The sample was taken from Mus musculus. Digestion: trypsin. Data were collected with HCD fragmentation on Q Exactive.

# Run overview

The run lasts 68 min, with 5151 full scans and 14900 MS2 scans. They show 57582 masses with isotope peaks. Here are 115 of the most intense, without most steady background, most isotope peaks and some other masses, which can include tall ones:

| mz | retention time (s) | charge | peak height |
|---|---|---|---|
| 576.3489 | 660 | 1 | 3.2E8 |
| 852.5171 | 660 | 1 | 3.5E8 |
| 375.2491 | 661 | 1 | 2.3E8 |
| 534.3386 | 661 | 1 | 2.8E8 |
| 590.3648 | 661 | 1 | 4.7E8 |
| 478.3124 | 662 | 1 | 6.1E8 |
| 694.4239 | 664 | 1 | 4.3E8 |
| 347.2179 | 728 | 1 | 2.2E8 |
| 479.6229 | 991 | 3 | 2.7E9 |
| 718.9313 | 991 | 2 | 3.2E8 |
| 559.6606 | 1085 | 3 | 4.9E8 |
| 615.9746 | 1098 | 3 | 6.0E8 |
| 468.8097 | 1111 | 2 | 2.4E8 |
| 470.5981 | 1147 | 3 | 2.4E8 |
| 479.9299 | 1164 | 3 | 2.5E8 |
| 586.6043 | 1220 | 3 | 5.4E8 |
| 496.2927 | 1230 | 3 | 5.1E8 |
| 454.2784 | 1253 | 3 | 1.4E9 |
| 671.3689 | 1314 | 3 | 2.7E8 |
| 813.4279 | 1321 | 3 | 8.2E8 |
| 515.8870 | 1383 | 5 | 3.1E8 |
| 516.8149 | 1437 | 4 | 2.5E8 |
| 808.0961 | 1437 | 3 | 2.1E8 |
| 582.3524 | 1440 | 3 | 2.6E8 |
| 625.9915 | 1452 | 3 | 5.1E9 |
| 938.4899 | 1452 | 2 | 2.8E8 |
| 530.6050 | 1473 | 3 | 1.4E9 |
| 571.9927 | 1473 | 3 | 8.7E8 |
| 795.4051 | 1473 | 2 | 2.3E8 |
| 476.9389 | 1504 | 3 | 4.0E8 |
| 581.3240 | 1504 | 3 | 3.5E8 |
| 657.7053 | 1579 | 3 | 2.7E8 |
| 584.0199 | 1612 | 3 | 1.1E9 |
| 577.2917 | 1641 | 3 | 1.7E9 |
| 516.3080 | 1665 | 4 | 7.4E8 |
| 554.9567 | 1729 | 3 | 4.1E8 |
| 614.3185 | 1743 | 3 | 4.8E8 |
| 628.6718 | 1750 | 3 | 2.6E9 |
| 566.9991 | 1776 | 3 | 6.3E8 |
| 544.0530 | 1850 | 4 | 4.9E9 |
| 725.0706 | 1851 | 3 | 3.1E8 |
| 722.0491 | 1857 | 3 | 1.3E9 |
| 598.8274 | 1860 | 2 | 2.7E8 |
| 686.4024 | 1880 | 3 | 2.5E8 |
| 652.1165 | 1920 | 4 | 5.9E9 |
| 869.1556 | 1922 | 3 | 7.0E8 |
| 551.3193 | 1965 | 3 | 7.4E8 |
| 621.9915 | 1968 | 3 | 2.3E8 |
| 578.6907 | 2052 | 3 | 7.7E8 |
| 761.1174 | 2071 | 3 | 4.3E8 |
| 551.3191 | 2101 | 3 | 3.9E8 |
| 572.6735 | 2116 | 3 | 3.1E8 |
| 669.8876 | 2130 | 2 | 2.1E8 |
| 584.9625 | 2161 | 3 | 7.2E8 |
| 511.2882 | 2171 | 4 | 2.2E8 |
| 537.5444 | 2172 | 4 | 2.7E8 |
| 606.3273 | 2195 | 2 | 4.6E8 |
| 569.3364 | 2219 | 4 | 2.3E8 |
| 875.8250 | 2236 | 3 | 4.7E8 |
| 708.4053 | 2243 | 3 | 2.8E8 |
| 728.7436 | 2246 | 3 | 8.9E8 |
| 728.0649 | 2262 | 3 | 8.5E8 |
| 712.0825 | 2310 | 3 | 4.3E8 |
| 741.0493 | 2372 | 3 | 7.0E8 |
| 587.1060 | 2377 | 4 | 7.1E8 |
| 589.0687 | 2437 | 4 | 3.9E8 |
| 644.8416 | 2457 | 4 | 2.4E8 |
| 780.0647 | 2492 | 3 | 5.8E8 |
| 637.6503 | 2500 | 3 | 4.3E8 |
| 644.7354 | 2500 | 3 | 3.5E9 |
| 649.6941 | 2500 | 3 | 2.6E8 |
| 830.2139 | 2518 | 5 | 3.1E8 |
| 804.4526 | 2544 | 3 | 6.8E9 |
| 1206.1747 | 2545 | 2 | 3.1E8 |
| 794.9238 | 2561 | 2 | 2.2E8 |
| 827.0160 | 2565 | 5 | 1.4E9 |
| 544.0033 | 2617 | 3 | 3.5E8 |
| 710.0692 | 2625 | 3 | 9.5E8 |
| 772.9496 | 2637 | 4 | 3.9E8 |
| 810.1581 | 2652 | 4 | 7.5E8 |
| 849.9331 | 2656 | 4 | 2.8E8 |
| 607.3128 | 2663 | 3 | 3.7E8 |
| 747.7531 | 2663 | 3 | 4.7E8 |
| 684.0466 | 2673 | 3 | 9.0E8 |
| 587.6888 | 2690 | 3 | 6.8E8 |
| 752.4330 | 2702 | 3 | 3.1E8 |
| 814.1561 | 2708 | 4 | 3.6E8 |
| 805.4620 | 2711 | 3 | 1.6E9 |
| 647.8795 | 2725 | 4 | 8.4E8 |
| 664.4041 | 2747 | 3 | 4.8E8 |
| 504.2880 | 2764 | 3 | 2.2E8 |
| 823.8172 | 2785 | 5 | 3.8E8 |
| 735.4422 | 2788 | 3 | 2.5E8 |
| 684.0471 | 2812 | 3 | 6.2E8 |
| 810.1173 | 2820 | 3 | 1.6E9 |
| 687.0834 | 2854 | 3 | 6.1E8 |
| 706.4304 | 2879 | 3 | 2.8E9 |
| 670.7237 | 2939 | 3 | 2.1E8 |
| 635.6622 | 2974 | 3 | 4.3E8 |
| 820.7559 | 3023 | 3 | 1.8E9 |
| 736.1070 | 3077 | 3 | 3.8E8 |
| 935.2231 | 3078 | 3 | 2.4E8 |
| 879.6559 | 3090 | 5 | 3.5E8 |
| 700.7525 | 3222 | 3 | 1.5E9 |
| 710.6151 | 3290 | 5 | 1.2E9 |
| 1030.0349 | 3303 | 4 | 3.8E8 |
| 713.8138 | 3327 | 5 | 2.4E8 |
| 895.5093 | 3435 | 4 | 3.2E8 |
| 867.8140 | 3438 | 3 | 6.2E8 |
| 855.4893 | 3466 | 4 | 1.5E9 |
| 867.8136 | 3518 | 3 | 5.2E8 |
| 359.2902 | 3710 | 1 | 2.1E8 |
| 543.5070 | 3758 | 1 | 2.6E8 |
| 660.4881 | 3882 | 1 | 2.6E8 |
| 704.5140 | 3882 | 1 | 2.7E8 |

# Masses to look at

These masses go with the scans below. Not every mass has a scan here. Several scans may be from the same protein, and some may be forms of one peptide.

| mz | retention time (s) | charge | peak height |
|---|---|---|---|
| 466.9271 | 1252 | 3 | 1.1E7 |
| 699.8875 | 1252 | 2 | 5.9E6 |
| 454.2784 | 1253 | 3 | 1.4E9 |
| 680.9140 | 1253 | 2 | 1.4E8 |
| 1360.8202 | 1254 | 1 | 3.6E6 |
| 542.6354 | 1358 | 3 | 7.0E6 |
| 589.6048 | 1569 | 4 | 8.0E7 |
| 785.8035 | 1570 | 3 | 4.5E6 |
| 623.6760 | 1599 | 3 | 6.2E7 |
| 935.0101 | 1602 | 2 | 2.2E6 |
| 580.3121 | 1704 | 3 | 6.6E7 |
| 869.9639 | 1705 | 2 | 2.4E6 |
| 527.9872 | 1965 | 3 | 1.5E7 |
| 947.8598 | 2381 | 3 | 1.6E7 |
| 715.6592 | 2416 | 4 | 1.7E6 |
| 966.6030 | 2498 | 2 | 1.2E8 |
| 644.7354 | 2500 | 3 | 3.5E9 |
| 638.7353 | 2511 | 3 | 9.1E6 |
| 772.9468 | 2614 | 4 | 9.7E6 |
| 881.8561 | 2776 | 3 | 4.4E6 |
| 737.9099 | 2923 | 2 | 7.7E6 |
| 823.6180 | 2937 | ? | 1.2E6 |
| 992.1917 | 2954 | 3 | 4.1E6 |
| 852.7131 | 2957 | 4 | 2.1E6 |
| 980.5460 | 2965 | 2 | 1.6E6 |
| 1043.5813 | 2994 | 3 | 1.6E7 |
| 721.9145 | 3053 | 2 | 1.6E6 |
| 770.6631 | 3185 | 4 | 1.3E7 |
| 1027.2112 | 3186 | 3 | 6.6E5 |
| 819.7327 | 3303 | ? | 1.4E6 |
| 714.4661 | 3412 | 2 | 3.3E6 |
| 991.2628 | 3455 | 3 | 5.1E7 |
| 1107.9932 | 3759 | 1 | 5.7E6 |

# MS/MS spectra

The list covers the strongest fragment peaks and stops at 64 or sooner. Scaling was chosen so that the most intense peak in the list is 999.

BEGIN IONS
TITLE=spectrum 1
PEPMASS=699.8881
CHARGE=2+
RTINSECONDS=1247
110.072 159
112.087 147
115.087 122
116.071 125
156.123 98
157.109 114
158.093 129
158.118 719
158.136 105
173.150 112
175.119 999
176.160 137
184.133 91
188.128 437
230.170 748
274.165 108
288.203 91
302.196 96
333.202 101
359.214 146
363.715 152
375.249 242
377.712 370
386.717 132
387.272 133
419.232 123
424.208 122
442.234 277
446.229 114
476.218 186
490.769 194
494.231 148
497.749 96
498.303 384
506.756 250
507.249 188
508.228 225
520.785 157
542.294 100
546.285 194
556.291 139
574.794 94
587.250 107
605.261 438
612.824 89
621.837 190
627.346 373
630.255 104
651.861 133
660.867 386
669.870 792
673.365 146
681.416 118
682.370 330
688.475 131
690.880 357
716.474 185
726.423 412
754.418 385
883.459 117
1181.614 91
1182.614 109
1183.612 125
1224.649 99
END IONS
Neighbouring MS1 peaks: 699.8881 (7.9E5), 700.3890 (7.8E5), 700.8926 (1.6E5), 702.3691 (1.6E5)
Sequence: [TMT6plex]-EK[TMT6plex]EEVIR, carrying a calcium ion in place of two protons (+37.947 Da) at an undetermined site
ID confidence: fairly confident, 90%
Peak identities:
175.119 → y1
288.203 → y2
387.272 → y3
520.785 → y6(2+)
359.214 → b1
716.474 → b2
883.459 → b3
506.756 → b4(2+)
556.291 → b5(2+)
1224.649 → b6
612.824 → b6(2+)
157.109 → y1-H2O
158.093 → y1-NH3
498.303 → y4-H2O
497.749 → b4-H2O(2+)
688.475 → a2
690.880 → precursor-H2O(2+)
112.087 → imm R-NH3
230.170 → cleaved tag

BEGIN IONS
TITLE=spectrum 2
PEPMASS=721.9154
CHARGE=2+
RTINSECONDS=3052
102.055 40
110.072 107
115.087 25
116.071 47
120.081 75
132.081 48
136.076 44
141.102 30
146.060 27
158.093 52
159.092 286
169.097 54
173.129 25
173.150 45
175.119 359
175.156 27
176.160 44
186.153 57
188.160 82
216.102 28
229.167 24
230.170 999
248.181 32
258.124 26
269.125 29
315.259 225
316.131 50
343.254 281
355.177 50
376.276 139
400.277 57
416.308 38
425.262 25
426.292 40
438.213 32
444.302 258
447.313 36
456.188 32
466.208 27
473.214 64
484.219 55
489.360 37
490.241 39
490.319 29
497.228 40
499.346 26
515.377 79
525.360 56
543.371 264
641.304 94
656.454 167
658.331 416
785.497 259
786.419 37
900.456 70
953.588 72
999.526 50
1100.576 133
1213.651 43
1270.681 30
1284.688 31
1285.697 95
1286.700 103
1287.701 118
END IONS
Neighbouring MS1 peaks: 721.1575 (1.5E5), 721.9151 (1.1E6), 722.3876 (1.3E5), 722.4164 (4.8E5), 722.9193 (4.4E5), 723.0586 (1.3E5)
Sequence: [TMT6plex]-LTVIEPAWER
ID confidence: confident, 99%
Peak identities:
175.119 → y1
490.241 → y3
658.331 → y5
900.456 → y7
999.526 → y8
1100.576 → y9
343.254 → b1
444.302 → b2
543.371 → b3
656.454 → b4
785.497 → b5
953.588 → b7
158.093 → y1-NH3
473.214 → y3-NH3
641.304 → y5-NH3
426.292 → b2-H2O
525.360 → b3-H2O
315.259 → a1
416.308 → a2
515.377 → a3
141.102 → PA-CO internal
169.097 → PA internal
258.124 → AW internal
316.131 → WE internal
355.177 → PAW internal
484.219 → EPAW internal
102.055 → imm E
159.092 → imm W
230.170 → cleaved tag

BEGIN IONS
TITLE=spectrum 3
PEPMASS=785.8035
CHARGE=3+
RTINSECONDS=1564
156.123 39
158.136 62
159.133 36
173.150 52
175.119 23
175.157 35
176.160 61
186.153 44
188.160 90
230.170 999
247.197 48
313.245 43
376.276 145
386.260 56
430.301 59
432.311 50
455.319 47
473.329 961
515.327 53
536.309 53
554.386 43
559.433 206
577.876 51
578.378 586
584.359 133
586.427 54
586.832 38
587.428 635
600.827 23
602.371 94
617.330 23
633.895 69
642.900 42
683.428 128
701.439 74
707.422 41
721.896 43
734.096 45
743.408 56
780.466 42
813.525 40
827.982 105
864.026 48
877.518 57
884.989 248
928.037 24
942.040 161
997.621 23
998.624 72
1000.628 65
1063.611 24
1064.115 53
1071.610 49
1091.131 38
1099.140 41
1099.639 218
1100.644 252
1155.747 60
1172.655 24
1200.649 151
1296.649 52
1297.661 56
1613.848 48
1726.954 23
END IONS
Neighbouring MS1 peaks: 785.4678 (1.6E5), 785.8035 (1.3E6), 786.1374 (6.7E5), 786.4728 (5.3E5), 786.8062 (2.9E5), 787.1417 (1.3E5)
Sequence: [TMT6plex]-K[TMT6plex]PEEEEPK[TMT6plex]VEPK[TMT6plex]
ID confidence: confident, 99%
Peak identities:
376.276 → y1
473.329 → y2
602.371 → y3
701.439 → y4
1155.747 → y6
578.378 → y6(2+)
642.900 → y7(2+)
707.422 → y8(2+)
884.989 → y11(2+)
587.428 → b1
813.525 → b3
1071.610 → b5
536.309 → b5(2+)
1200.649 → b6
600.827 → b6(2+)
827.982 → b8(2+)
877.518 → b9(2+)
942.040 → b10(2+)
455.319 → y2-H2O
584.359 → y3-H2O
683.428 → y4-H2O
633.895 → y7-H2O(2+)
559.433 → a1
1172.655 → a6
554.386 → PK[TMT6plex]V internal
230.170 → cleaved tag

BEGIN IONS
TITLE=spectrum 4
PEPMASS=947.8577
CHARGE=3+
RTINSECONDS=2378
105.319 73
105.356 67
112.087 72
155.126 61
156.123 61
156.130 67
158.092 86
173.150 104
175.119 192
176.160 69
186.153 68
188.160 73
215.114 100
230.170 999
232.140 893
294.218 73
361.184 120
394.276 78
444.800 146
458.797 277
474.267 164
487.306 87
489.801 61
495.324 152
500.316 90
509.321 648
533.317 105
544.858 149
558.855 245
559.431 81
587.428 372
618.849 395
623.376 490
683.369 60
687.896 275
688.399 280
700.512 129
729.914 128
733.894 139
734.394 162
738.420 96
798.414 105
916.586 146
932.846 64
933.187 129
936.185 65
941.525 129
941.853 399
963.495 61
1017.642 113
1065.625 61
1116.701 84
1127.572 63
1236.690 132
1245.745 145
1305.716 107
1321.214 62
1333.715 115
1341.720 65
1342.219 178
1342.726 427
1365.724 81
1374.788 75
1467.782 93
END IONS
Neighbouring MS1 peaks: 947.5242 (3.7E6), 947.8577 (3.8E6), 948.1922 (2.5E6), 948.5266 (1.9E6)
Sequence: [TMT6plex]-K[TMT6plex]LSETVEETEGNSFK[TMT6plex]LEGR as its M+1 isotope
ID confidence: confident, 99%
Peak identities:
175.119 → y1
232.140 → y2
361.184 → y3
474.267 → y4
489.801 → y6(2+)
1065.625 → y7
533.317 → y7(2+)
1236.690 → y9
618.849 → y9(2+)
1365.724 → y10
683.369 → y10(2+)
733.894 → y11(2+)
798.414 → y12(2+)
1127.572 → y18(2+)
587.428 → b1
294.218 → b1(2+)
700.512 → b2
394.276 → b3(2+)
916.586 → b4
458.797 → b4(2+)
1017.642 → b5
509.321 → b5(2+)
1116.701 → b6
558.855 → b6(2+)
1245.745 → b7
623.376 → b7(2+)
1374.788 → b8
687.896 → b8(2+)
738.420 → b9(2+)
158.092 → y1-NH3
215.114 → y2-NH3
500.316 → b5-H2O(2+)
729.914 → b9-NH3(2+)
559.431 → a1
941.525 → precursor-H2O(3+)
941.853 → precursor-NH3(3+)
112.087 → imm R-NH3
230.170 → cleaved tag
688.399 → b8(2+)+i
734.394 → y11(2+)+i

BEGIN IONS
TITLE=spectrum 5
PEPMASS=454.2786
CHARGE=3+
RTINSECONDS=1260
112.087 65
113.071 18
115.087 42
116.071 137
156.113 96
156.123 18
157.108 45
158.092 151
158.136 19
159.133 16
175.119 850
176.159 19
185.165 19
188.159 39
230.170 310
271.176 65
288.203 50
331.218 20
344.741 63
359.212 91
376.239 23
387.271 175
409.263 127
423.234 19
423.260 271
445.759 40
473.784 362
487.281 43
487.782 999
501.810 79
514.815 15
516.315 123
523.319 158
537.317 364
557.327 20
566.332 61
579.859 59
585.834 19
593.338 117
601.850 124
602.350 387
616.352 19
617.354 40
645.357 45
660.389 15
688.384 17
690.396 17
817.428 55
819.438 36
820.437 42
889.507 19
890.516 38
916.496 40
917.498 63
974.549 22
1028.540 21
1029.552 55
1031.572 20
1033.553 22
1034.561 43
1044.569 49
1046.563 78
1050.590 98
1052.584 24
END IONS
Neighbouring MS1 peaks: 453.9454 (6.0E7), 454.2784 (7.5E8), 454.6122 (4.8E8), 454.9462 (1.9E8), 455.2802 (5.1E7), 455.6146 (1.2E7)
Against scan 1, the neutral mass is about 37.95 Da lighter. The peaks in common include scan 1's b1, y1, y2 and y3. Moved by the same mass, divided by the ion's charge: scan 1's b4(2+) to 487.782, b5(2+) to 537.317, y6(2+) to 501.810.
Sequence: [TMT6plex]-EK[TMT6plex]EEVIR
ID confidence: confident, 99%
Peak identities:
175.119 → y1
288.203 → y2
387.271 → y3
516.315 → y4
645.357 → y5
501.810 → y6(2+)
359.212 → b1
423.260 → b3(2+)
974.549 → b4
487.782 → b4(2+)
537.317 → b5(2+)
157.108 → y1-H2O
158.092 → y1-NH3
271.176 → y2-NH3
331.218 → a1
616.352 → K[TMT6plex]EE internal
112.087 → imm R-NH3
230.170 → cleaved tag

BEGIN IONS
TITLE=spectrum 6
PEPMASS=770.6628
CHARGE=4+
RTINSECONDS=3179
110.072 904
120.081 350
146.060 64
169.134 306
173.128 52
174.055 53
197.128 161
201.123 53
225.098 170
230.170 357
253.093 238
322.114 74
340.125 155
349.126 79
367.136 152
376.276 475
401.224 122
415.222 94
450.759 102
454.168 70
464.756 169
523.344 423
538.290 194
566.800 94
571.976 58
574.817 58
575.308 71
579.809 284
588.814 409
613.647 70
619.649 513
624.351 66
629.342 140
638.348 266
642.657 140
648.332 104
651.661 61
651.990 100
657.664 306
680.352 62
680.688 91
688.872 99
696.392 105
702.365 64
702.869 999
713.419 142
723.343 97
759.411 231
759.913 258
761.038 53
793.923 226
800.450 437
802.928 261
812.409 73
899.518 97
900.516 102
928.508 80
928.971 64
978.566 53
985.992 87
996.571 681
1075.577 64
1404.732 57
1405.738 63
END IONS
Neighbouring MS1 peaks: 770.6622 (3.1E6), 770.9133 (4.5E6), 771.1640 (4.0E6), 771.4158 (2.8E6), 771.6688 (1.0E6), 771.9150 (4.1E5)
Sequence: [TMT6plex]-ERENAVFTVELSHDNIPVSW[Trp->Kynurenin]FK[TMT6plex]
ID confidence: fairly confident, 90%
Peak identities:
376.276 → y1
523.344 → y2
713.419 → y3
800.450 → y4
899.518 → y5
996.571 → y6
415.222 → b5(2+)
928.508 → b6
464.756 → b6(2+)
1075.577 → b7
538.290 → b7(2+)
588.814 → b8(2+)
638.348 → b9(2+)
1404.732 → b10
702.869 → b10(2+)
759.411 → b11(2+)
802.928 → b12(2+)
928.971 → b14(2+)
619.649 → b14(3+)
985.992 → b15(2+)
657.664 → b15(3+)
696.392 → y3-NH3
978.566 → y6-H2O
812.409 → b5-NH3
579.809 → b8-H2O(2+)
629.342 → b9-H2O(2+)
793.923 → b12-H2O(2+)
900.516 → a6
169.134 → PV-CO internal
173.128 → TV-CO internal
197.128 → PV internal
201.123 → TV internal
225.098 → SH internal
253.093 → HD internal
322.114 → SHD-H2O internal
340.125 → SHD internal
367.136 → HDN internal
454.168 → SHDN internal
110.072 → imm H
120.081 → imm F
230.170 → cleaved tag
759.913 → b11(2+)+i
1405.738 → b10+i

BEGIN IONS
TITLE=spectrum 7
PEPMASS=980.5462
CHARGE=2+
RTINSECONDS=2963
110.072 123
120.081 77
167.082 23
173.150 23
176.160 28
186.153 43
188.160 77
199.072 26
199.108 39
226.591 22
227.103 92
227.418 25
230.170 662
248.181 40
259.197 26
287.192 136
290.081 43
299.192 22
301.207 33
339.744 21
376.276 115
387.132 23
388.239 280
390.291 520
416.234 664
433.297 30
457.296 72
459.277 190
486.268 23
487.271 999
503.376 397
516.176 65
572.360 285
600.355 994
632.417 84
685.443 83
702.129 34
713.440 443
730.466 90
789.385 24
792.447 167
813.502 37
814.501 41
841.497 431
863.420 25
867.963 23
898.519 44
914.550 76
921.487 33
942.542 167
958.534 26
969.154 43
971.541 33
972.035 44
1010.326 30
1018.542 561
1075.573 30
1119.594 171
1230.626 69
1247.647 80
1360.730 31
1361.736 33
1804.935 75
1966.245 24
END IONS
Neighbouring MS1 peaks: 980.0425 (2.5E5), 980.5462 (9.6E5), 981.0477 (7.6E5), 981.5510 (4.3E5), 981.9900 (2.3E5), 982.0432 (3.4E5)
Sequence: unassigned

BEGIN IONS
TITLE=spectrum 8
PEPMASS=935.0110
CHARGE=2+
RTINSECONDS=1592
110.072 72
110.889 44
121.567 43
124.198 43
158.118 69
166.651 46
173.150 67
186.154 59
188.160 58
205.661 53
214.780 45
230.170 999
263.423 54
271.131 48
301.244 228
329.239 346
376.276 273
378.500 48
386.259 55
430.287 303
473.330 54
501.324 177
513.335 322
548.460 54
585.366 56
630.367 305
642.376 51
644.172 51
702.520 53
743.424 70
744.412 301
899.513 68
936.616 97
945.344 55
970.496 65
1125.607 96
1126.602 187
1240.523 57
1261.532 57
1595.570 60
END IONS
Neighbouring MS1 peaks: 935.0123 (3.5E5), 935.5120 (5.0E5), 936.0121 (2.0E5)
Sequence: [TMT6plex]-VTAENPEGVTEHK[TMT6plex]
ID confidence: confident, 99%
Peak identities:
376.276 → y1
513.335 → y2
642.376 → y3
743.424 → y4
899.513 → y6
1125.607 → y8
329.239 → b1
430.287 → b2
501.324 → b3
630.367 → b4
744.412 → b5
970.496 → b7
1126.602 → b9
301.244 → a1
473.330 → a3
110.072 → imm H
230.170 → cleaved tag

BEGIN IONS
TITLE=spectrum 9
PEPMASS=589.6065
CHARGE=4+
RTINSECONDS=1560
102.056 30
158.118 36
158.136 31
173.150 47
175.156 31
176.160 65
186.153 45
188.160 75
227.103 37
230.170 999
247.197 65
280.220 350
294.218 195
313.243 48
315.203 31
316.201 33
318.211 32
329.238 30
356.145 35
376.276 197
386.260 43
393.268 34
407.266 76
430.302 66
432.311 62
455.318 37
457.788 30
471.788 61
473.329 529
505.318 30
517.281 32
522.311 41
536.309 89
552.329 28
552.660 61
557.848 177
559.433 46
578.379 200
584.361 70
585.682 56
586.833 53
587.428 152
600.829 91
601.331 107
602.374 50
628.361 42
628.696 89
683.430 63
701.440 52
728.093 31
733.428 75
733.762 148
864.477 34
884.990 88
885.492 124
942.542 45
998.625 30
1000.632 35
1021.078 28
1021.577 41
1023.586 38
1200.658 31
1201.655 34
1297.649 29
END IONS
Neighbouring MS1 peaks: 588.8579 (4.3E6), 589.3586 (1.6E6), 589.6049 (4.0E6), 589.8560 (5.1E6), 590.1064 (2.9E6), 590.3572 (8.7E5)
The same neutral mass as scan 3, in a different charge state and at about the same time. Recurring here: that scan's b6, b6(2+), y1, y2, y3, y4, y6(2+) and y11(2+).
Sequence: [TMT6plex]-K[TMT6plex]PEEEEPK[TMT6plex]VEPK[TMT6plex]
ID confidence: confident, 99%
Peak identities:
376.276 → y1
473.329 → y2
602.374 → y3
701.440 → y4
578.379 → y6(2+)
884.990 → y11(2+)
587.428 → b1
294.218 → b1(2+)
407.266 → b3(2+)
471.788 → b4(2+)
536.309 → b5(2+)
1200.658 → b6
600.829 → b6(2+)
552.329 → b8(3+)
628.361 → b10(3+)
455.318 → y2-H2O
584.361 → y3-H2O
683.430 → y4-H2O
559.433 → a1
356.145 → PEE internal
102.056 → imm E
230.170 → cleaved tag
601.331 → b6(2+)+i
628.696 → b10(3+)+i
885.492 → y11(2+)+i
1201.655 → b6+i

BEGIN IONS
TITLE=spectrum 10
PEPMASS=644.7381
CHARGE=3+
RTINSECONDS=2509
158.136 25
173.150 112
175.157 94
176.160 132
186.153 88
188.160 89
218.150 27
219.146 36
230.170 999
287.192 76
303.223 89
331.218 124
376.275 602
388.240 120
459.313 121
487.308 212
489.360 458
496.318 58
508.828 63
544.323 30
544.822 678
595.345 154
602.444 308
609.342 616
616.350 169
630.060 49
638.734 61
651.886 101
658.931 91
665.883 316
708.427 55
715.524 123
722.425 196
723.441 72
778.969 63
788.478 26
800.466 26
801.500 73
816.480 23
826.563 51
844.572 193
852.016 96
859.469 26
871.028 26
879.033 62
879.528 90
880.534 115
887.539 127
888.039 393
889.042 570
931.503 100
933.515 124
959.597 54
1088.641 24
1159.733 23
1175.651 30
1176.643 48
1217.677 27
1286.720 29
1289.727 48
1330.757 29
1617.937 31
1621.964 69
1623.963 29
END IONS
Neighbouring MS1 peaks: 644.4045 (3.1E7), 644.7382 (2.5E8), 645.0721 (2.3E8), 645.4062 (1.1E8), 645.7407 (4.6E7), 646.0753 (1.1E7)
Sequence: [TMT6plex]-TGVEK[TMT6plex]DEIILK[TMT6plex]
ID confidence: confident, 99%
Peak identities:
376.275 → y1
489.360 → y2
602.444 → y3
715.524 → y4
844.572 → y5
959.597 → y6
658.931 → y7(2+)
801.500 → y10(2+)
331.218 → b1
388.240 → b2
487.308 → b3
616.350 → b4
1088.641 → b6
544.822 → b6(2+)
1217.677 → b7
609.342 → b7(2+)
1330.757 → b8
665.883 → b8(2+)
722.425 → b9(2+)
778.969 → b10(2+)
826.563 → y5-H2O
303.223 → a1
459.313 → a3
638.734 → precursor-H2O(3+)
230.170 → cleaved tag

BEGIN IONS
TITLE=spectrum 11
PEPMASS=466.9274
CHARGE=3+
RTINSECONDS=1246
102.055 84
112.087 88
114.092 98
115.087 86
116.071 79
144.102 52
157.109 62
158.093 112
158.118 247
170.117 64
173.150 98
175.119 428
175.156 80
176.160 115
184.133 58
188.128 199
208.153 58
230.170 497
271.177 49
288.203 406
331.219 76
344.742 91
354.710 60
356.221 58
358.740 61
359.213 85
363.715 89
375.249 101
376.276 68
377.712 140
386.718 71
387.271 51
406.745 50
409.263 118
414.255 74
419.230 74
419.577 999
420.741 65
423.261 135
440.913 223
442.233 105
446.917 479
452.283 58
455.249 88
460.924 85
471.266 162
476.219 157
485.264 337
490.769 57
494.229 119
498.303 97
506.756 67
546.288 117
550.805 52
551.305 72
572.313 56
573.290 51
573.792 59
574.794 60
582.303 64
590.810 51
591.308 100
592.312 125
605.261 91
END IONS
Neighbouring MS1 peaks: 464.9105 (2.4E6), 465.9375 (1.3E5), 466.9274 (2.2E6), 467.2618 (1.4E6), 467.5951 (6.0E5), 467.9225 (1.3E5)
Same neutral mass as scan 1, in a different charge state and at about the same time. A modification may sit on another residue here, which would move the fragments between the two sites. Shared peaks include that scan's b4(2+), y1, y2 and y3.
Sequence: [TMT6plex]-EK[TMT6plex]EEVIR with a calcium ion in place of two protons (+37.947 Da) (unlocalised)
ID confidence: fairly confident, 90%
Peak identities:
175.119 → y1
288.203 → y2
387.271 → y3
377.712 → b2(2+)
442.233 → b3(2+)
506.756 → b4(2+)
157.109 → y1-H2O
158.093 → y1-NH3
271.177 → y2-NH3
498.303 → y4-H2O
460.924 → precursor-H2O(3+)
102.055 → imm E
112.087 → imm R-NH3
230.170 → cleaved tag

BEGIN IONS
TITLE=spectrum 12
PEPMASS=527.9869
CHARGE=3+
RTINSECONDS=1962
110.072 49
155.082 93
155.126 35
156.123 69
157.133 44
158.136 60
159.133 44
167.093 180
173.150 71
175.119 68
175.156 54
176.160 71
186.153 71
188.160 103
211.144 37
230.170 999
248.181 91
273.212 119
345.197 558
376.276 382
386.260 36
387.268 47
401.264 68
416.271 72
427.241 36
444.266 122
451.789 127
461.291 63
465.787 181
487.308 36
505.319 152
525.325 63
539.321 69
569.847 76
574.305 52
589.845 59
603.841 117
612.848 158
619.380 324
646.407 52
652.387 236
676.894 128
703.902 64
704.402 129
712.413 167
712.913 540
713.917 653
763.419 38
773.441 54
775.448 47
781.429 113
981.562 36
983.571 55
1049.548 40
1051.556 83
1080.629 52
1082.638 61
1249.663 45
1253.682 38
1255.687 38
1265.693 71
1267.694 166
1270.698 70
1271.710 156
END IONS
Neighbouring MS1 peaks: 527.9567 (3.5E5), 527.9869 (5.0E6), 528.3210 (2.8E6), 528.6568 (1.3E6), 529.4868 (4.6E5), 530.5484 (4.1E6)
Sequence: [TMT6plex]-DVK[TMT6plex]EFEK[TMT6plex]
ID confidence: confident, 99%
Peak identities:
376.276 → y1
505.319 → y2
652.387 → y3
781.429 → y4
569.847 → y5(2+)
619.380 → y6(2+)
345.197 → b1
444.266 → b2
401.264 → b3(2+)
465.787 → b4(2+)
539.321 → b5(2+)
603.841 → b6(2+)
487.308 → y2-H2O
763.419 → y4-H2O
416.271 → a2
230.170 → cleaved tag

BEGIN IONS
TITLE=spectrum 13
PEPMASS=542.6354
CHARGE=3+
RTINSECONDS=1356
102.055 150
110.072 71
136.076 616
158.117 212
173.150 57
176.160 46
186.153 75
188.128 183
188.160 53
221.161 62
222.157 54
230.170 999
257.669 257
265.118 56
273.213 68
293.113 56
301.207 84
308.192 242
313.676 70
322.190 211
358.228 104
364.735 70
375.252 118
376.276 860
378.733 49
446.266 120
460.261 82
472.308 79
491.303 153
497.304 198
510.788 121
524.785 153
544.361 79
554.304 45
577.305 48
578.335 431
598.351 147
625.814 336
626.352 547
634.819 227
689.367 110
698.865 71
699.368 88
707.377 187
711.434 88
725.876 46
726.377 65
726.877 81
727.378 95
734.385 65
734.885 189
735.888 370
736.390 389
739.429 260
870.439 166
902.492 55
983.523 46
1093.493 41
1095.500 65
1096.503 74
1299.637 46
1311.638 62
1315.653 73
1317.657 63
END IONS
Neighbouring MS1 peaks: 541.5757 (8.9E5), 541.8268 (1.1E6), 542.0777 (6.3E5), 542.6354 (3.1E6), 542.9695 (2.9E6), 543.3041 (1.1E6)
Sequence: [TMT6plex]-AGREIYESDK[TMT6plex]
ID confidence: confident, 99%
Peak identities:
376.276 → y1
491.303 → y2
578.335 → y3
707.377 → y4
870.439 → y5
983.523 → y6
301.207 → b1
358.228 → b2
257.669 → b3(2+)
322.190 → b4(2+)
378.733 → b5(2+)
460.261 → b6(2+)
524.785 → b7(2+)
625.814 → b9(2+)
689.367 → y4-H2O
497.304 → b3-NH3
313.676 → b4-NH3(2+)
739.429 → b5-NH3
902.492 → b6-NH3
273.213 → a1
265.118 → YE-CO internal
293.113 → YE internal
102.055 → imm E
136.076 → imm Y
230.170 → cleaved tag

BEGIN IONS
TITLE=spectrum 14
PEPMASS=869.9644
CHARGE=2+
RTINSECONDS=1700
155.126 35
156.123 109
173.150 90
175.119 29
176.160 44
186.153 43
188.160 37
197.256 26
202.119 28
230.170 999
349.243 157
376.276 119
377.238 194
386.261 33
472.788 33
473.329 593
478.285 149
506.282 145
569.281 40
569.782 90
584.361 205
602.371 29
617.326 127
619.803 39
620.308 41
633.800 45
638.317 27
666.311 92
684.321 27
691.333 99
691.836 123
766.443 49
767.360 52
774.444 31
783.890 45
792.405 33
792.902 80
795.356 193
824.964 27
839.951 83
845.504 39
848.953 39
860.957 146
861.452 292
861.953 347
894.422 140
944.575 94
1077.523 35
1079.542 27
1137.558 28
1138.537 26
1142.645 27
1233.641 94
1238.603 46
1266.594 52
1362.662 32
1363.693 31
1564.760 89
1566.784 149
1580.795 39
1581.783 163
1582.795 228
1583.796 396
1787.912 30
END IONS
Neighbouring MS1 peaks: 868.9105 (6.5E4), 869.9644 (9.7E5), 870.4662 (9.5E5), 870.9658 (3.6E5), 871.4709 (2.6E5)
Sequence: [TMT6plex]-FEC[Carbamidomethyl]EVSREPK[TMT6plex]
ID confidence: confident, 99%
Peak identities:
376.276 → y1
473.329 → y2
602.371 → y3
845.504 → y5
944.575 → y6
472.788 → y6(2+)
1233.641 → y8
617.326 → y8(2+)
377.238 → b1
506.282 → b2
666.311 → b3
795.356 → b4
894.422 → b5
1137.558 → b7
569.281 → b7(2+)
1266.594 → b8
633.800 → b8(2+)
584.361 → y3-H2O
349.243 → a1
478.285 → a2
638.317 → a3
767.360 → a4
1238.603 → a8
860.957 → precursor-H2O(2+)
861.452 → precursor-NH3(2+)
230.170 → cleaved tag
861.953 → precursor-NH3(2+)+i

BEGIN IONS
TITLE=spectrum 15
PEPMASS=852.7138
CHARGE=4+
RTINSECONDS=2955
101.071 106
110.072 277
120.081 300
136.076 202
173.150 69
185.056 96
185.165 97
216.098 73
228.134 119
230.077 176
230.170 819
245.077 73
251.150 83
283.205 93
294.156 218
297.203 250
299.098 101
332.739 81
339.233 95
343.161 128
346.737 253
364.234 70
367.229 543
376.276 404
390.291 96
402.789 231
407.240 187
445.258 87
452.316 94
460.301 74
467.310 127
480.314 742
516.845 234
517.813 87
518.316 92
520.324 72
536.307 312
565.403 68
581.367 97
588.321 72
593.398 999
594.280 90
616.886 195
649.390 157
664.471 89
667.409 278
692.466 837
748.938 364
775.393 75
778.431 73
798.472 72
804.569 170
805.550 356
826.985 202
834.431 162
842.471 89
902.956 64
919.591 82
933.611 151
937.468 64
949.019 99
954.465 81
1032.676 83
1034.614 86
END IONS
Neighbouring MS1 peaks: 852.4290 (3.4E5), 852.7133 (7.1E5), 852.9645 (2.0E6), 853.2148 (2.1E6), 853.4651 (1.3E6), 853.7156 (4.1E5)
Sequence: no reliable match

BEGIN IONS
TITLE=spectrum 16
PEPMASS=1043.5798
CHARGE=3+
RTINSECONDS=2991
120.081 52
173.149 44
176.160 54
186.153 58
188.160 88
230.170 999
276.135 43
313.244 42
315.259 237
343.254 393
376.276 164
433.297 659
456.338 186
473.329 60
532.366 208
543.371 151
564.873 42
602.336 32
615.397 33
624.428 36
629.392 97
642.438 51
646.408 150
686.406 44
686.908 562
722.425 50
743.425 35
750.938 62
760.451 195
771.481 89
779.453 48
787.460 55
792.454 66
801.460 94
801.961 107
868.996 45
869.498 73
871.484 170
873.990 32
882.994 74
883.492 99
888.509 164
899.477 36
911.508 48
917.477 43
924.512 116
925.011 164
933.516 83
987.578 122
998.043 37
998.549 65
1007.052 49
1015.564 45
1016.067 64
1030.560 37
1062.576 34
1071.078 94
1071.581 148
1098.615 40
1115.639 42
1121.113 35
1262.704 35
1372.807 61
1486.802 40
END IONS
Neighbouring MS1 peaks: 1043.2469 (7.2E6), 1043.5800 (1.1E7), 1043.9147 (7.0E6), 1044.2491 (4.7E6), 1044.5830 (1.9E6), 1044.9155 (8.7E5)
Sequence: [TMT6plex]-ILSVEK[TMT6plex]EDAGTYTFQVQNNVGK[TMT6plex] as its M+1 isotope
ID confidence: fairly confident, 90%
Peak identities:
376.276 → y1
433.297 → y2
532.366 → y3
646.408 → y4
760.451 → y5
888.509 → y6
987.578 → y7
1115.639 → y8
1262.704 → y9
343.254 → b1
456.338 → b2
543.371 → b3
642.438 → b4
771.481 → b5
564.873 → b6(2+)
629.392 → b7(2+)
1372.807 → b8
686.908 → b8(2+)
722.425 → b9(2+)
750.938 → b10(2+)
801.460 → b11(2+)
882.994 → b12(2+)
933.516 → b13(2+)
1007.052 → b14(2+)
1071.078 → b15(2+)
743.425 → y5-NH3
871.484 → y6-NH3
1098.615 → y8-NH3
624.428 → b4-H2O
792.454 → b11-H2O(2+)
873.990 → b12-H2O(2+)
924.512 → b13-H2O(2+)
925.011 → b13-NH3(2+)
998.043 → b14-H2O(2+)
1062.576 → b15-NH3(2+)
315.259 → a1
276.135 → FQ internal
602.336 → K[TMT6plex]ED internal
120.081 → imm F
230.170 → cleaved tag
801.961 → b11(2+)+i
883.492 → b12(2+)+i
998.549 → b14-H2O(2+)+i
1071.581 → b15(2+)+i

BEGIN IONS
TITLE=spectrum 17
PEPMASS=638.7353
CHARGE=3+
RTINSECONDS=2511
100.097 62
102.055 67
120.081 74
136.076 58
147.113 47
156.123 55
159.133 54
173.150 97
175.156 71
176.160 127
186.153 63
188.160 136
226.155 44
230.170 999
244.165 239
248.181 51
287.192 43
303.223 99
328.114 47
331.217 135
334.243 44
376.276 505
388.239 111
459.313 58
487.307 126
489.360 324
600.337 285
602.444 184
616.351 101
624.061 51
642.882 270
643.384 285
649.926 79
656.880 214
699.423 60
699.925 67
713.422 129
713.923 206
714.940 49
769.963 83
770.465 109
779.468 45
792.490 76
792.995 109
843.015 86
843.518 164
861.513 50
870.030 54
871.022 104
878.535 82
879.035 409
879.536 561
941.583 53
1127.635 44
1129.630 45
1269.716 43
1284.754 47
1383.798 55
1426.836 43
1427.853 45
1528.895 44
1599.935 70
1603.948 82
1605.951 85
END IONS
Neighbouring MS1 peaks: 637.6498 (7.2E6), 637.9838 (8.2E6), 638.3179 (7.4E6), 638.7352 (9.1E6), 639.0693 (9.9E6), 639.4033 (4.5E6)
Relative to scan 10, the neutral mass is about 18.01 Da lighter. Recurring here: that scan's b1, b2, b3, b4, y1, y2 and y3. Moved by the same mass, divided by the ion's charge: that scan's b7(2+) to 600.337, b8(2+) to 656.880, b9(2+) to 713.422, b10(2+) to 769.963, y6 to 941.583.
Sequence: [TMT6plex]-TGVEK[TMT6plex]D[Dehydrated]EIILK[TMT6plex]
ID confidence: leaning, 75%
Other possibilities: [TMT6plex]-TGVEK[TMT6plex]DE[Dehydrated]IILK[TMT6plex] (doubtful, 15%)
The peaks do not settle the modification site.
Peak identities, assuming the first:
376.276 → y1
489.360 → y2
602.444 → y3
941.583 → y6
649.926 → y7(2+)
792.490 → y10(2+)
331.217 → b1
388.239 → b2
487.307 → b3
616.351 → b4
600.337 → b7(2+)
656.880 → b8(2+)
713.422 → b9(2+)
769.963 → b10(2+)
303.223 → a1
459.313 → a3
102.055 → imm E
230.170 → cleaved tag
713.923 → b9(2+)+i
770.465 → b10(2+)+i
792.995 → y10(2+)+i

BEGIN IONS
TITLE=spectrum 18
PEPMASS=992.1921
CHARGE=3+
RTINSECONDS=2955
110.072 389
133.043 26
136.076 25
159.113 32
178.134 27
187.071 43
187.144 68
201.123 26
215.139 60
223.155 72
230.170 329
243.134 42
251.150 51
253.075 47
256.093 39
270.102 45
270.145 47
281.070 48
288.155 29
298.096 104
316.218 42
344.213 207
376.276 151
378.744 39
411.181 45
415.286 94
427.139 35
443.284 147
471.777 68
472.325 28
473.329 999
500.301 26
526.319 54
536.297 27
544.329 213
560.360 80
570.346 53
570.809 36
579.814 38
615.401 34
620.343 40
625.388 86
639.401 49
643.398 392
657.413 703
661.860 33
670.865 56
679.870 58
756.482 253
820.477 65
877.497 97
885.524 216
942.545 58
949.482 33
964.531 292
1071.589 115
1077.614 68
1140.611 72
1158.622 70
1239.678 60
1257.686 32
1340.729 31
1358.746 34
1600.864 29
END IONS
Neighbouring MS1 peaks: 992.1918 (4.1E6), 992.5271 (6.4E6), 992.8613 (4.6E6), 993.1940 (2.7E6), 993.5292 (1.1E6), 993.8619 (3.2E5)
Sequence: [TMT6plex]-NVTVIEGESVTLEC[Carbamidomethyl]HISGYPSPK[TMT6plex]
ID confidence: confident, 99%
Peak identities:
376.276 → y1
473.329 → y2
560.360 → y3
657.413 → y4
820.477 → y5
877.497 → y6
964.531 → y7
1077.614 → y8
344.213 → b1
443.284 → b2
544.329 → b3
643.398 → b4
756.482 → b5
885.524 → b6
942.545 → b7
1071.589 → b8
1158.622 → b9
1257.686 → b10
1358.746 → b11
1600.864 → b13
949.482 → b15(2+)
639.401 → y4-H2O
526.319 → b3-H2O
625.388 → b4-H2O
1140.611 → b9-H2O
1239.678 → b10-H2O
1340.729 → b11-H2O
316.218 → a1
415.286 → a2
615.401 → a4
187.071 → EG internal
187.144 → TL-CO internal
201.123 → VT internal
215.139 → TL internal
223.155 → HI-CO internal
243.134 → IE internal
251.150 → HI internal
270.102 → C[Carbamidomethyl]H-CO internal
270.145 → SVT-H2O internal
288.155 → SVT internal
298.096 → C[Carbamidomethyl]H internal
411.181 → C[Carbamidomethyl]HI internal
427.139 → EC[Carbamidomethyl]H internal
110.072 → imm H
133.043 → imm C(cam)
136.076 → imm Y
230.170 → cleaved tag

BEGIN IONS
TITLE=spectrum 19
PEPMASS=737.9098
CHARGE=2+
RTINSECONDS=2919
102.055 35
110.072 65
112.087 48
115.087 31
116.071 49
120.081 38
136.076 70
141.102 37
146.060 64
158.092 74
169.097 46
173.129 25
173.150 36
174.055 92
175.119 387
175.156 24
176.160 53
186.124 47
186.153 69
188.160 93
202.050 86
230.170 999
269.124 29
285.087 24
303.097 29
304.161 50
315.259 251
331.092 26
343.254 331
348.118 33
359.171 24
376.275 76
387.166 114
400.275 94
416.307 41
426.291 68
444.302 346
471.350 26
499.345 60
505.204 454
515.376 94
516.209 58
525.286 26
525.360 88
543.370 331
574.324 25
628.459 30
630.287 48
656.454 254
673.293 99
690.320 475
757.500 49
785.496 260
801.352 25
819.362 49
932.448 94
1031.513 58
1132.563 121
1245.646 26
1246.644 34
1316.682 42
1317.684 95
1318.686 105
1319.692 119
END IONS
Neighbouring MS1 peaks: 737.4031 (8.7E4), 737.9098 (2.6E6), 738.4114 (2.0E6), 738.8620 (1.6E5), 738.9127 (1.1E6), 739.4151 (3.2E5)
Relative to scan 2, this peptide measures about 31.99 Da heavier. Recurring here: that scan's b1, b2, b3, b4, b5 and y1. Moved by the same mass: that scan's y5 to 690.320, y7 to 932.448, y8 to 1031.513, y9 to 1132.563.
Sequence: [TMT6plex]-LTVIEPAW[Dioxidation]ER
ID confidence: fairly confident, 90%
Peak identities:
175.119 → y1
304.161 → y2
690.320 → y5
819.362 → y6
932.448 → y7
1031.513 → y8
1132.563 → y9
343.254 → b1
444.302 → b2
543.370 → b3
656.454 → b4
785.496 → b5
158.092 → y1-NH3
505.204 → y3-NH3
673.293 → y5-NH3
801.352 → y6-H2O
426.291 → b2-H2O
525.360 → b3-H2O
315.259 → a1
416.307 → a2
515.376 → a3
628.459 → a4
757.500 → a5
141.102 → PA-CO internal
169.097 → PA internal
348.118 → W[Dioxidation]E internal
387.166 → PAW[Dioxidation] internal
516.209 → EPAW[Dioxidation] internal
102.055 → imm E
112.087 → imm R-NH3
230.170 → cleaved tag

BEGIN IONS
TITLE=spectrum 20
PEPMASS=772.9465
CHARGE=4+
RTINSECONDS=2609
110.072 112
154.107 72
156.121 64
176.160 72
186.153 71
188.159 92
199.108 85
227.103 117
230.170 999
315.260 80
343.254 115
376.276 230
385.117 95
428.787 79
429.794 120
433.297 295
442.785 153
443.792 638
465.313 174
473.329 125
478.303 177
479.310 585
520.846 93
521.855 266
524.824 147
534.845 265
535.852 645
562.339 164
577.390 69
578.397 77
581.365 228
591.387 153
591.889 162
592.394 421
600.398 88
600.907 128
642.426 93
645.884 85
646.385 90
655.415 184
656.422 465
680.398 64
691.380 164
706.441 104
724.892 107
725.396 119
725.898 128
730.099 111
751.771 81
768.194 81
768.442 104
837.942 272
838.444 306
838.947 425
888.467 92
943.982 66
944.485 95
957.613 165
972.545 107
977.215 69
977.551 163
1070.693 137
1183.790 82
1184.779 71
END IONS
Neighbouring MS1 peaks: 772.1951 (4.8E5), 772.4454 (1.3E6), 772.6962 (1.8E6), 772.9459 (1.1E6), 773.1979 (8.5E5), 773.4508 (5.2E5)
Sequence: [TMT6plex]-LK[TMT6plex]GEALLQTPEC[Carbamidomethyl]EIK[TMT6plex]EEGK[TMT6plex]
ID confidence: confident, 99%
Peak identities:
376.276 → y1
433.297 → y2
562.339 → y3
691.380 → y4
524.824 → y5(2+)
581.365 → y6(2+)
645.884 → y7(2+)
725.898 → y8(2+)
838.947 → y10(2+)
343.254 → b1
443.792 → b4(2+)
957.613 → b5
479.310 → b5(2+)
1070.693 → b6
535.852 → b6(2+)
1183.790 → b7
592.394 → b7(2+)
656.422 → b8(2+)
315.260 → a1
768.442 → precursor-H2O(4+)
199.108 → TP internal
227.103 → PE internal
230.170 → cleaved tag
646.385 → y7(2+)+i

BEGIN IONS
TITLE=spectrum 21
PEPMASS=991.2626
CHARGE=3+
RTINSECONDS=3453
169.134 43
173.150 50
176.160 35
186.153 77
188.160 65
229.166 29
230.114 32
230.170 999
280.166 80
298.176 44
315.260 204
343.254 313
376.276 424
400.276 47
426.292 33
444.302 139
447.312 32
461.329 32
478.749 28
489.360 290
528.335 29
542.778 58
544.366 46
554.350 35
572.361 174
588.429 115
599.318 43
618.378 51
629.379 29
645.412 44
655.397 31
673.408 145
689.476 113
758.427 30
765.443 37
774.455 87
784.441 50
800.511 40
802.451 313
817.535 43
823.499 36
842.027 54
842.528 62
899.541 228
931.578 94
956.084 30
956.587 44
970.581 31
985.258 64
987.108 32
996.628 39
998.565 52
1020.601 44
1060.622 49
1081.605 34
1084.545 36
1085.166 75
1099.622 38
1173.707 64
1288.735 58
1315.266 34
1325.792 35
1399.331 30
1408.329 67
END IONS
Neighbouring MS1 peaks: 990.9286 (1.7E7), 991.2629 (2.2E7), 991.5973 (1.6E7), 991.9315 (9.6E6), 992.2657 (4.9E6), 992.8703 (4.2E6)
Sequence: [TMT6plex]-LTQTEPVTLIK[TMT6plex]DIENQTVLK[TMT6plex] as its M+1 isotope
ID confidence: confident, 99%
Peak identities:
376.276 → y1
489.360 → y2
588.429 → y3
689.476 → y4
817.535 → y5
931.578 → y6
1060.622 → y7
1173.707 → y8
1288.735 → y9
823.499 → y10(2+)
987.108 → y13(2+)
1085.166 → y15(2+)
343.254 → b1
444.302 → b2
572.361 → b3
673.408 → b4
802.451 → b5
998.565 → b7
1099.622 → b8
1325.792 → b10
842.027 → b11(2+)
899.541 → b12(2+)
956.084 → b13(2+)
1020.601 → b14(2+)
800.511 → y5-NH3
426.292 → b2-H2O
554.350 → b3-H2O
655.397 → b4-H2O
784.441 → b5-H2O
1081.605 → b8-H2O
315.260 → a1
544.366 → a3
645.412 → a4
774.455 → a5
970.581 → a7
985.258 → precursor-NH3(3+)
230.114 → TQ internal
280.166 → PVT-H2O internal
298.176 → PVT internal
230.170 → cleaved tag
842.528 → b11(2+)+i
956.587 → b13(2+)+i

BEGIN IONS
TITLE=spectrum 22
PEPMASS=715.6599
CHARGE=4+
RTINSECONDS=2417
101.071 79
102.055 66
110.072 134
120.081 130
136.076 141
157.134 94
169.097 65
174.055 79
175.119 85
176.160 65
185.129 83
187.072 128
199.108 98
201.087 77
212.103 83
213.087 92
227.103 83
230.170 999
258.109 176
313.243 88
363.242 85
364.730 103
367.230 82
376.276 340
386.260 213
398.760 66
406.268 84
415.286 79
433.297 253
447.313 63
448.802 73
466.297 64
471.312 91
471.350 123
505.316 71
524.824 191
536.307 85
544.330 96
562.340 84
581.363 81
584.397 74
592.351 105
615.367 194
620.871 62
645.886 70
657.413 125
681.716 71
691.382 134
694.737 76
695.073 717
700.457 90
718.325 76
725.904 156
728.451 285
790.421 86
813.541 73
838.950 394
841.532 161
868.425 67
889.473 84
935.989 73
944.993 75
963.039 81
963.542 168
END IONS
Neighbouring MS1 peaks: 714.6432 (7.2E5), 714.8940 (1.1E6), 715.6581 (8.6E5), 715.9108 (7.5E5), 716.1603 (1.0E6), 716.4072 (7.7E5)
Against scan 20, the neutral mass is about 229.15 Da lighter. Recurring here: that scan's y2, y3, y4, y5(2+), y6(2+), y7(2+), y8(2+) and y10(2+). Moved by the same mass, divided by the ion's charge: scan 20's b5 to 728.451, b5(2+) to 364.730, b6 to 841.532.
Sequence: LK[TMT6plex]GEALLQTPEC[Carbamidomethyl]EIK[TMT6plex]EEGK[TMT6plex]
ID confidence: confident, 99%
Peak identities:
376.276 → y1
433.297 → y2
562.340 → y3
691.382 → y4
524.824 → y5(2+)
581.363 → y6(2+)
645.886 → y7(2+)
725.904 → y8(2+)
790.421 → y9(2+)
838.950 → y10(2+)
889.473 → y11(2+)
471.350 → b2
657.413 → b4
728.451 → b5
364.730 → b5(2+)
841.532 → b6
415.286 → y2-H2O
544.330 → y3-H2O
944.993 → y12-NH3(2+)
700.457 → a5
813.541 → a6
258.109 → GEA internal
615.367 → K[TMT6plex]GEA internal
101.071 → imm Q
102.055 → imm E
230.170 → cleaved tag

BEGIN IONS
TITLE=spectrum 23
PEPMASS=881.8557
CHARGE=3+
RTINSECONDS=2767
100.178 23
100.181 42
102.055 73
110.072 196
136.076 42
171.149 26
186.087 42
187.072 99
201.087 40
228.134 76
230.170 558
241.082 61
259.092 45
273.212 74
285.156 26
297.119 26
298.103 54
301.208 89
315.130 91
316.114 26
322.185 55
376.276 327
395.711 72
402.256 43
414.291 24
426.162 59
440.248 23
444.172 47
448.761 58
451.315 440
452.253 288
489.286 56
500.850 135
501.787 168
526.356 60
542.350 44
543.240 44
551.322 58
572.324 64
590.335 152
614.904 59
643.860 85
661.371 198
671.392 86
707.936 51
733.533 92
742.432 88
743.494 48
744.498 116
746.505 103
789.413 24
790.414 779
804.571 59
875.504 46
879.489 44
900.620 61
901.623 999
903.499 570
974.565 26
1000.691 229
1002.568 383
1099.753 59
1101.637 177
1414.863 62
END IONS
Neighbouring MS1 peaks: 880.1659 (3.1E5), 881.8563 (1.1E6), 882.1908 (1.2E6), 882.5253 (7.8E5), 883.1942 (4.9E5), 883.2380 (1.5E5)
Sequence: [TMT6plex]-ATSTAELVVQGEEVVPAK[TMT6plex]K[TMT6plex]
ID confidence: confident, 99%
Peak identities:
376.276 → y1
733.533 → y2
804.571 → y3
901.623 → y4
451.315 → y4(2+)
1000.691 → y5
500.850 → y5(2+)
1099.753 → y6
614.904 → y7(2+)
1414.863 → y9
707.936 → y9(2+)
301.208 → b1
402.256 → b2
489.286 → b3
590.335 → b4
661.371 → b5
790.414 → b6
903.499 → b7
1002.568 → b8
1101.637 → b9
572.324 → b4-H2O
273.212 → a1
875.504 → a7
186.087 → QG internal
187.072 → GE internal
201.087 → AE internal
228.134 → VQ internal
241.082 → EE-H2O internal
259.092 → EE internal
285.156 → VQG internal
297.119 → QGE-H2O internal
298.103 → GEE-H2O internal
315.130 → QGE internal
316.114 → GEE internal
444.172 → QGEE internal
526.356 → PAK[TMT6plex] internal
102.055 → imm E
230.170 → cleaved tag

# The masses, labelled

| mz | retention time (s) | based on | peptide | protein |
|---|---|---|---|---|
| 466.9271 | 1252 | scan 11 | [TMT6plex]-EK[TMT6plex]EEVIR with a calcium ion in place of two protons (+37.947 Da); the site is not settled | Ttn |
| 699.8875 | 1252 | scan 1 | [TMT6plex]-EK[TMT6plex]EEVIR with a calcium ion in place of two protons (+37.947 Da) (unlocalised) | Ttn |
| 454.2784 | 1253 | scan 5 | [TMT6plex]-EK[TMT6plex]EEVIR | Ttn |
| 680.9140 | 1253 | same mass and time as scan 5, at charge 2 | [TMT6plex]-EK[TMT6plex]EEVIR | Ttn |
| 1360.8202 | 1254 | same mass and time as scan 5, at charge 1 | [TMT6plex]-EK[TMT6plex]EEVIR | Ttn |
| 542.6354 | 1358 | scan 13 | [TMT6plex]-AGREIYESDK[TMT6plex] | Ttn |
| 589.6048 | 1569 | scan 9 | [TMT6plex]-K[TMT6plex]PEEEEPK[TMT6plex]VEPK[TMT6plex] | Ttn |
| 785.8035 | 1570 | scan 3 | [TMT6plex]-K[TMT6plex]PEEEEPK[TMT6plex]VEPK[TMT6plex] | Ttn |
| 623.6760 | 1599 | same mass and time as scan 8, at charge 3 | [TMT6plex]-VTAENPEGVTEHK[TMT6plex] | Ttn |
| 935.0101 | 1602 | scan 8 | [TMT6plex]-VTAENPEGVTEHK[TMT6plex] | Ttn |
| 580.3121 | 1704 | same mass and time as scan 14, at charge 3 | [TMT6plex]-FEC[Carbamidomethyl]EVSREPK[TMT6plex] | Ttn |
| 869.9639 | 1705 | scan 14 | [TMT6plex]-FEC[Carbamidomethyl]EVSREPK[TMT6plex] | Ttn |
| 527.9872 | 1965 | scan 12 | [TMT6plex]-DVK[TMT6plex]EFEK[TMT6plex] | a variant or close relative of Ttn |
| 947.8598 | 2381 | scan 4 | [TMT6plex]-K[TMT6plex]LSETVEETEGNSFK[TMT6plex]LEGR as its M+1 isotope | Ttn |
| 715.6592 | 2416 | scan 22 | LK[TMT6plex]GEALLQTPEC[Carbamidomethyl]EIK[TMT6plex]EEGK[TMT6plex] | Ttn |
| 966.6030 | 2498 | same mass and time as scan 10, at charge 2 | [TMT6plex]-TGVEK[TMT6plex]DEIILK[TMT6plex] | Ttn |
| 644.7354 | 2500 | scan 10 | [TMT6plex]-TGVEK[TMT6plex]DEIILK[TMT6plex] | Ttn |
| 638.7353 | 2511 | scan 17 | [TMT6plex]-TGVEK[TMT6plex]D[Dehydrated]EIILK[TMT6plex] (site uncertain) | Ttn |
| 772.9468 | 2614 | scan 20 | [TMT6plex]-LK[TMT6plex]GEALLQTPEC[Carbamidomethyl]EIK[TMT6plex]EEGK[TMT6plex] | Ttn |
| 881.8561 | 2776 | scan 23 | [TMT6plex]-ATSTAELVVQGEEVVPAK[TMT6plex]K[TMT6plex] | Ttn |
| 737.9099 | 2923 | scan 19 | [TMT6plex]-LTVIEPAW[Dioxidation]ER | Ttn |
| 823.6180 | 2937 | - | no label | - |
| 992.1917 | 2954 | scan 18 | [TMT6plex]-NVTVIEGESVTLEC[Carbamidomethyl]HISGYPSPK[TMT6plex] | Ttn |
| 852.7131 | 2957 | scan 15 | no label | - |
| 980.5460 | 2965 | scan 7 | no label | - |
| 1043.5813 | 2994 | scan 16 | [TMT6plex]-ILSVEK[TMT6plex]EDAGTYTFQVQNNVGK[TMT6plex] as its M+1 isotope | Ttn |
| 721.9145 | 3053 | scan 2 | [TMT6plex]-LTVIEPAWER | Ttn |
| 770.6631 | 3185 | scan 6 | [TMT6plex]-ERENAVFTVELSHDNIPVSW[Trp->Kynurenin]FK[TMT6plex] | Ttn |
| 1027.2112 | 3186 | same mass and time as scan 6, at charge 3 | [TMT6plex]-ERENAVFTVELSHDNIPVSW[Trp->Kynurenin]FK[TMT6plex] | Ttn |
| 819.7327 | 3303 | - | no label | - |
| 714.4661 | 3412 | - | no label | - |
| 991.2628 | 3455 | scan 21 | [TMT6plex]-LTQTEPVTLIK[TMT6plex]DIENQTVLK[TMT6plex] as its M+1 isotope | Ttn |
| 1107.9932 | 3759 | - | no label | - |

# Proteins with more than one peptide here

- Scans 1, 2, 3, 4, 5, 6, 8, 9, 10, 11, 12, 13, 14, 16, 17, 18, 19, 20, 21, 22 and 23: 15 peptides of Titin (Ttn, A2ASS6) or of its close relatives.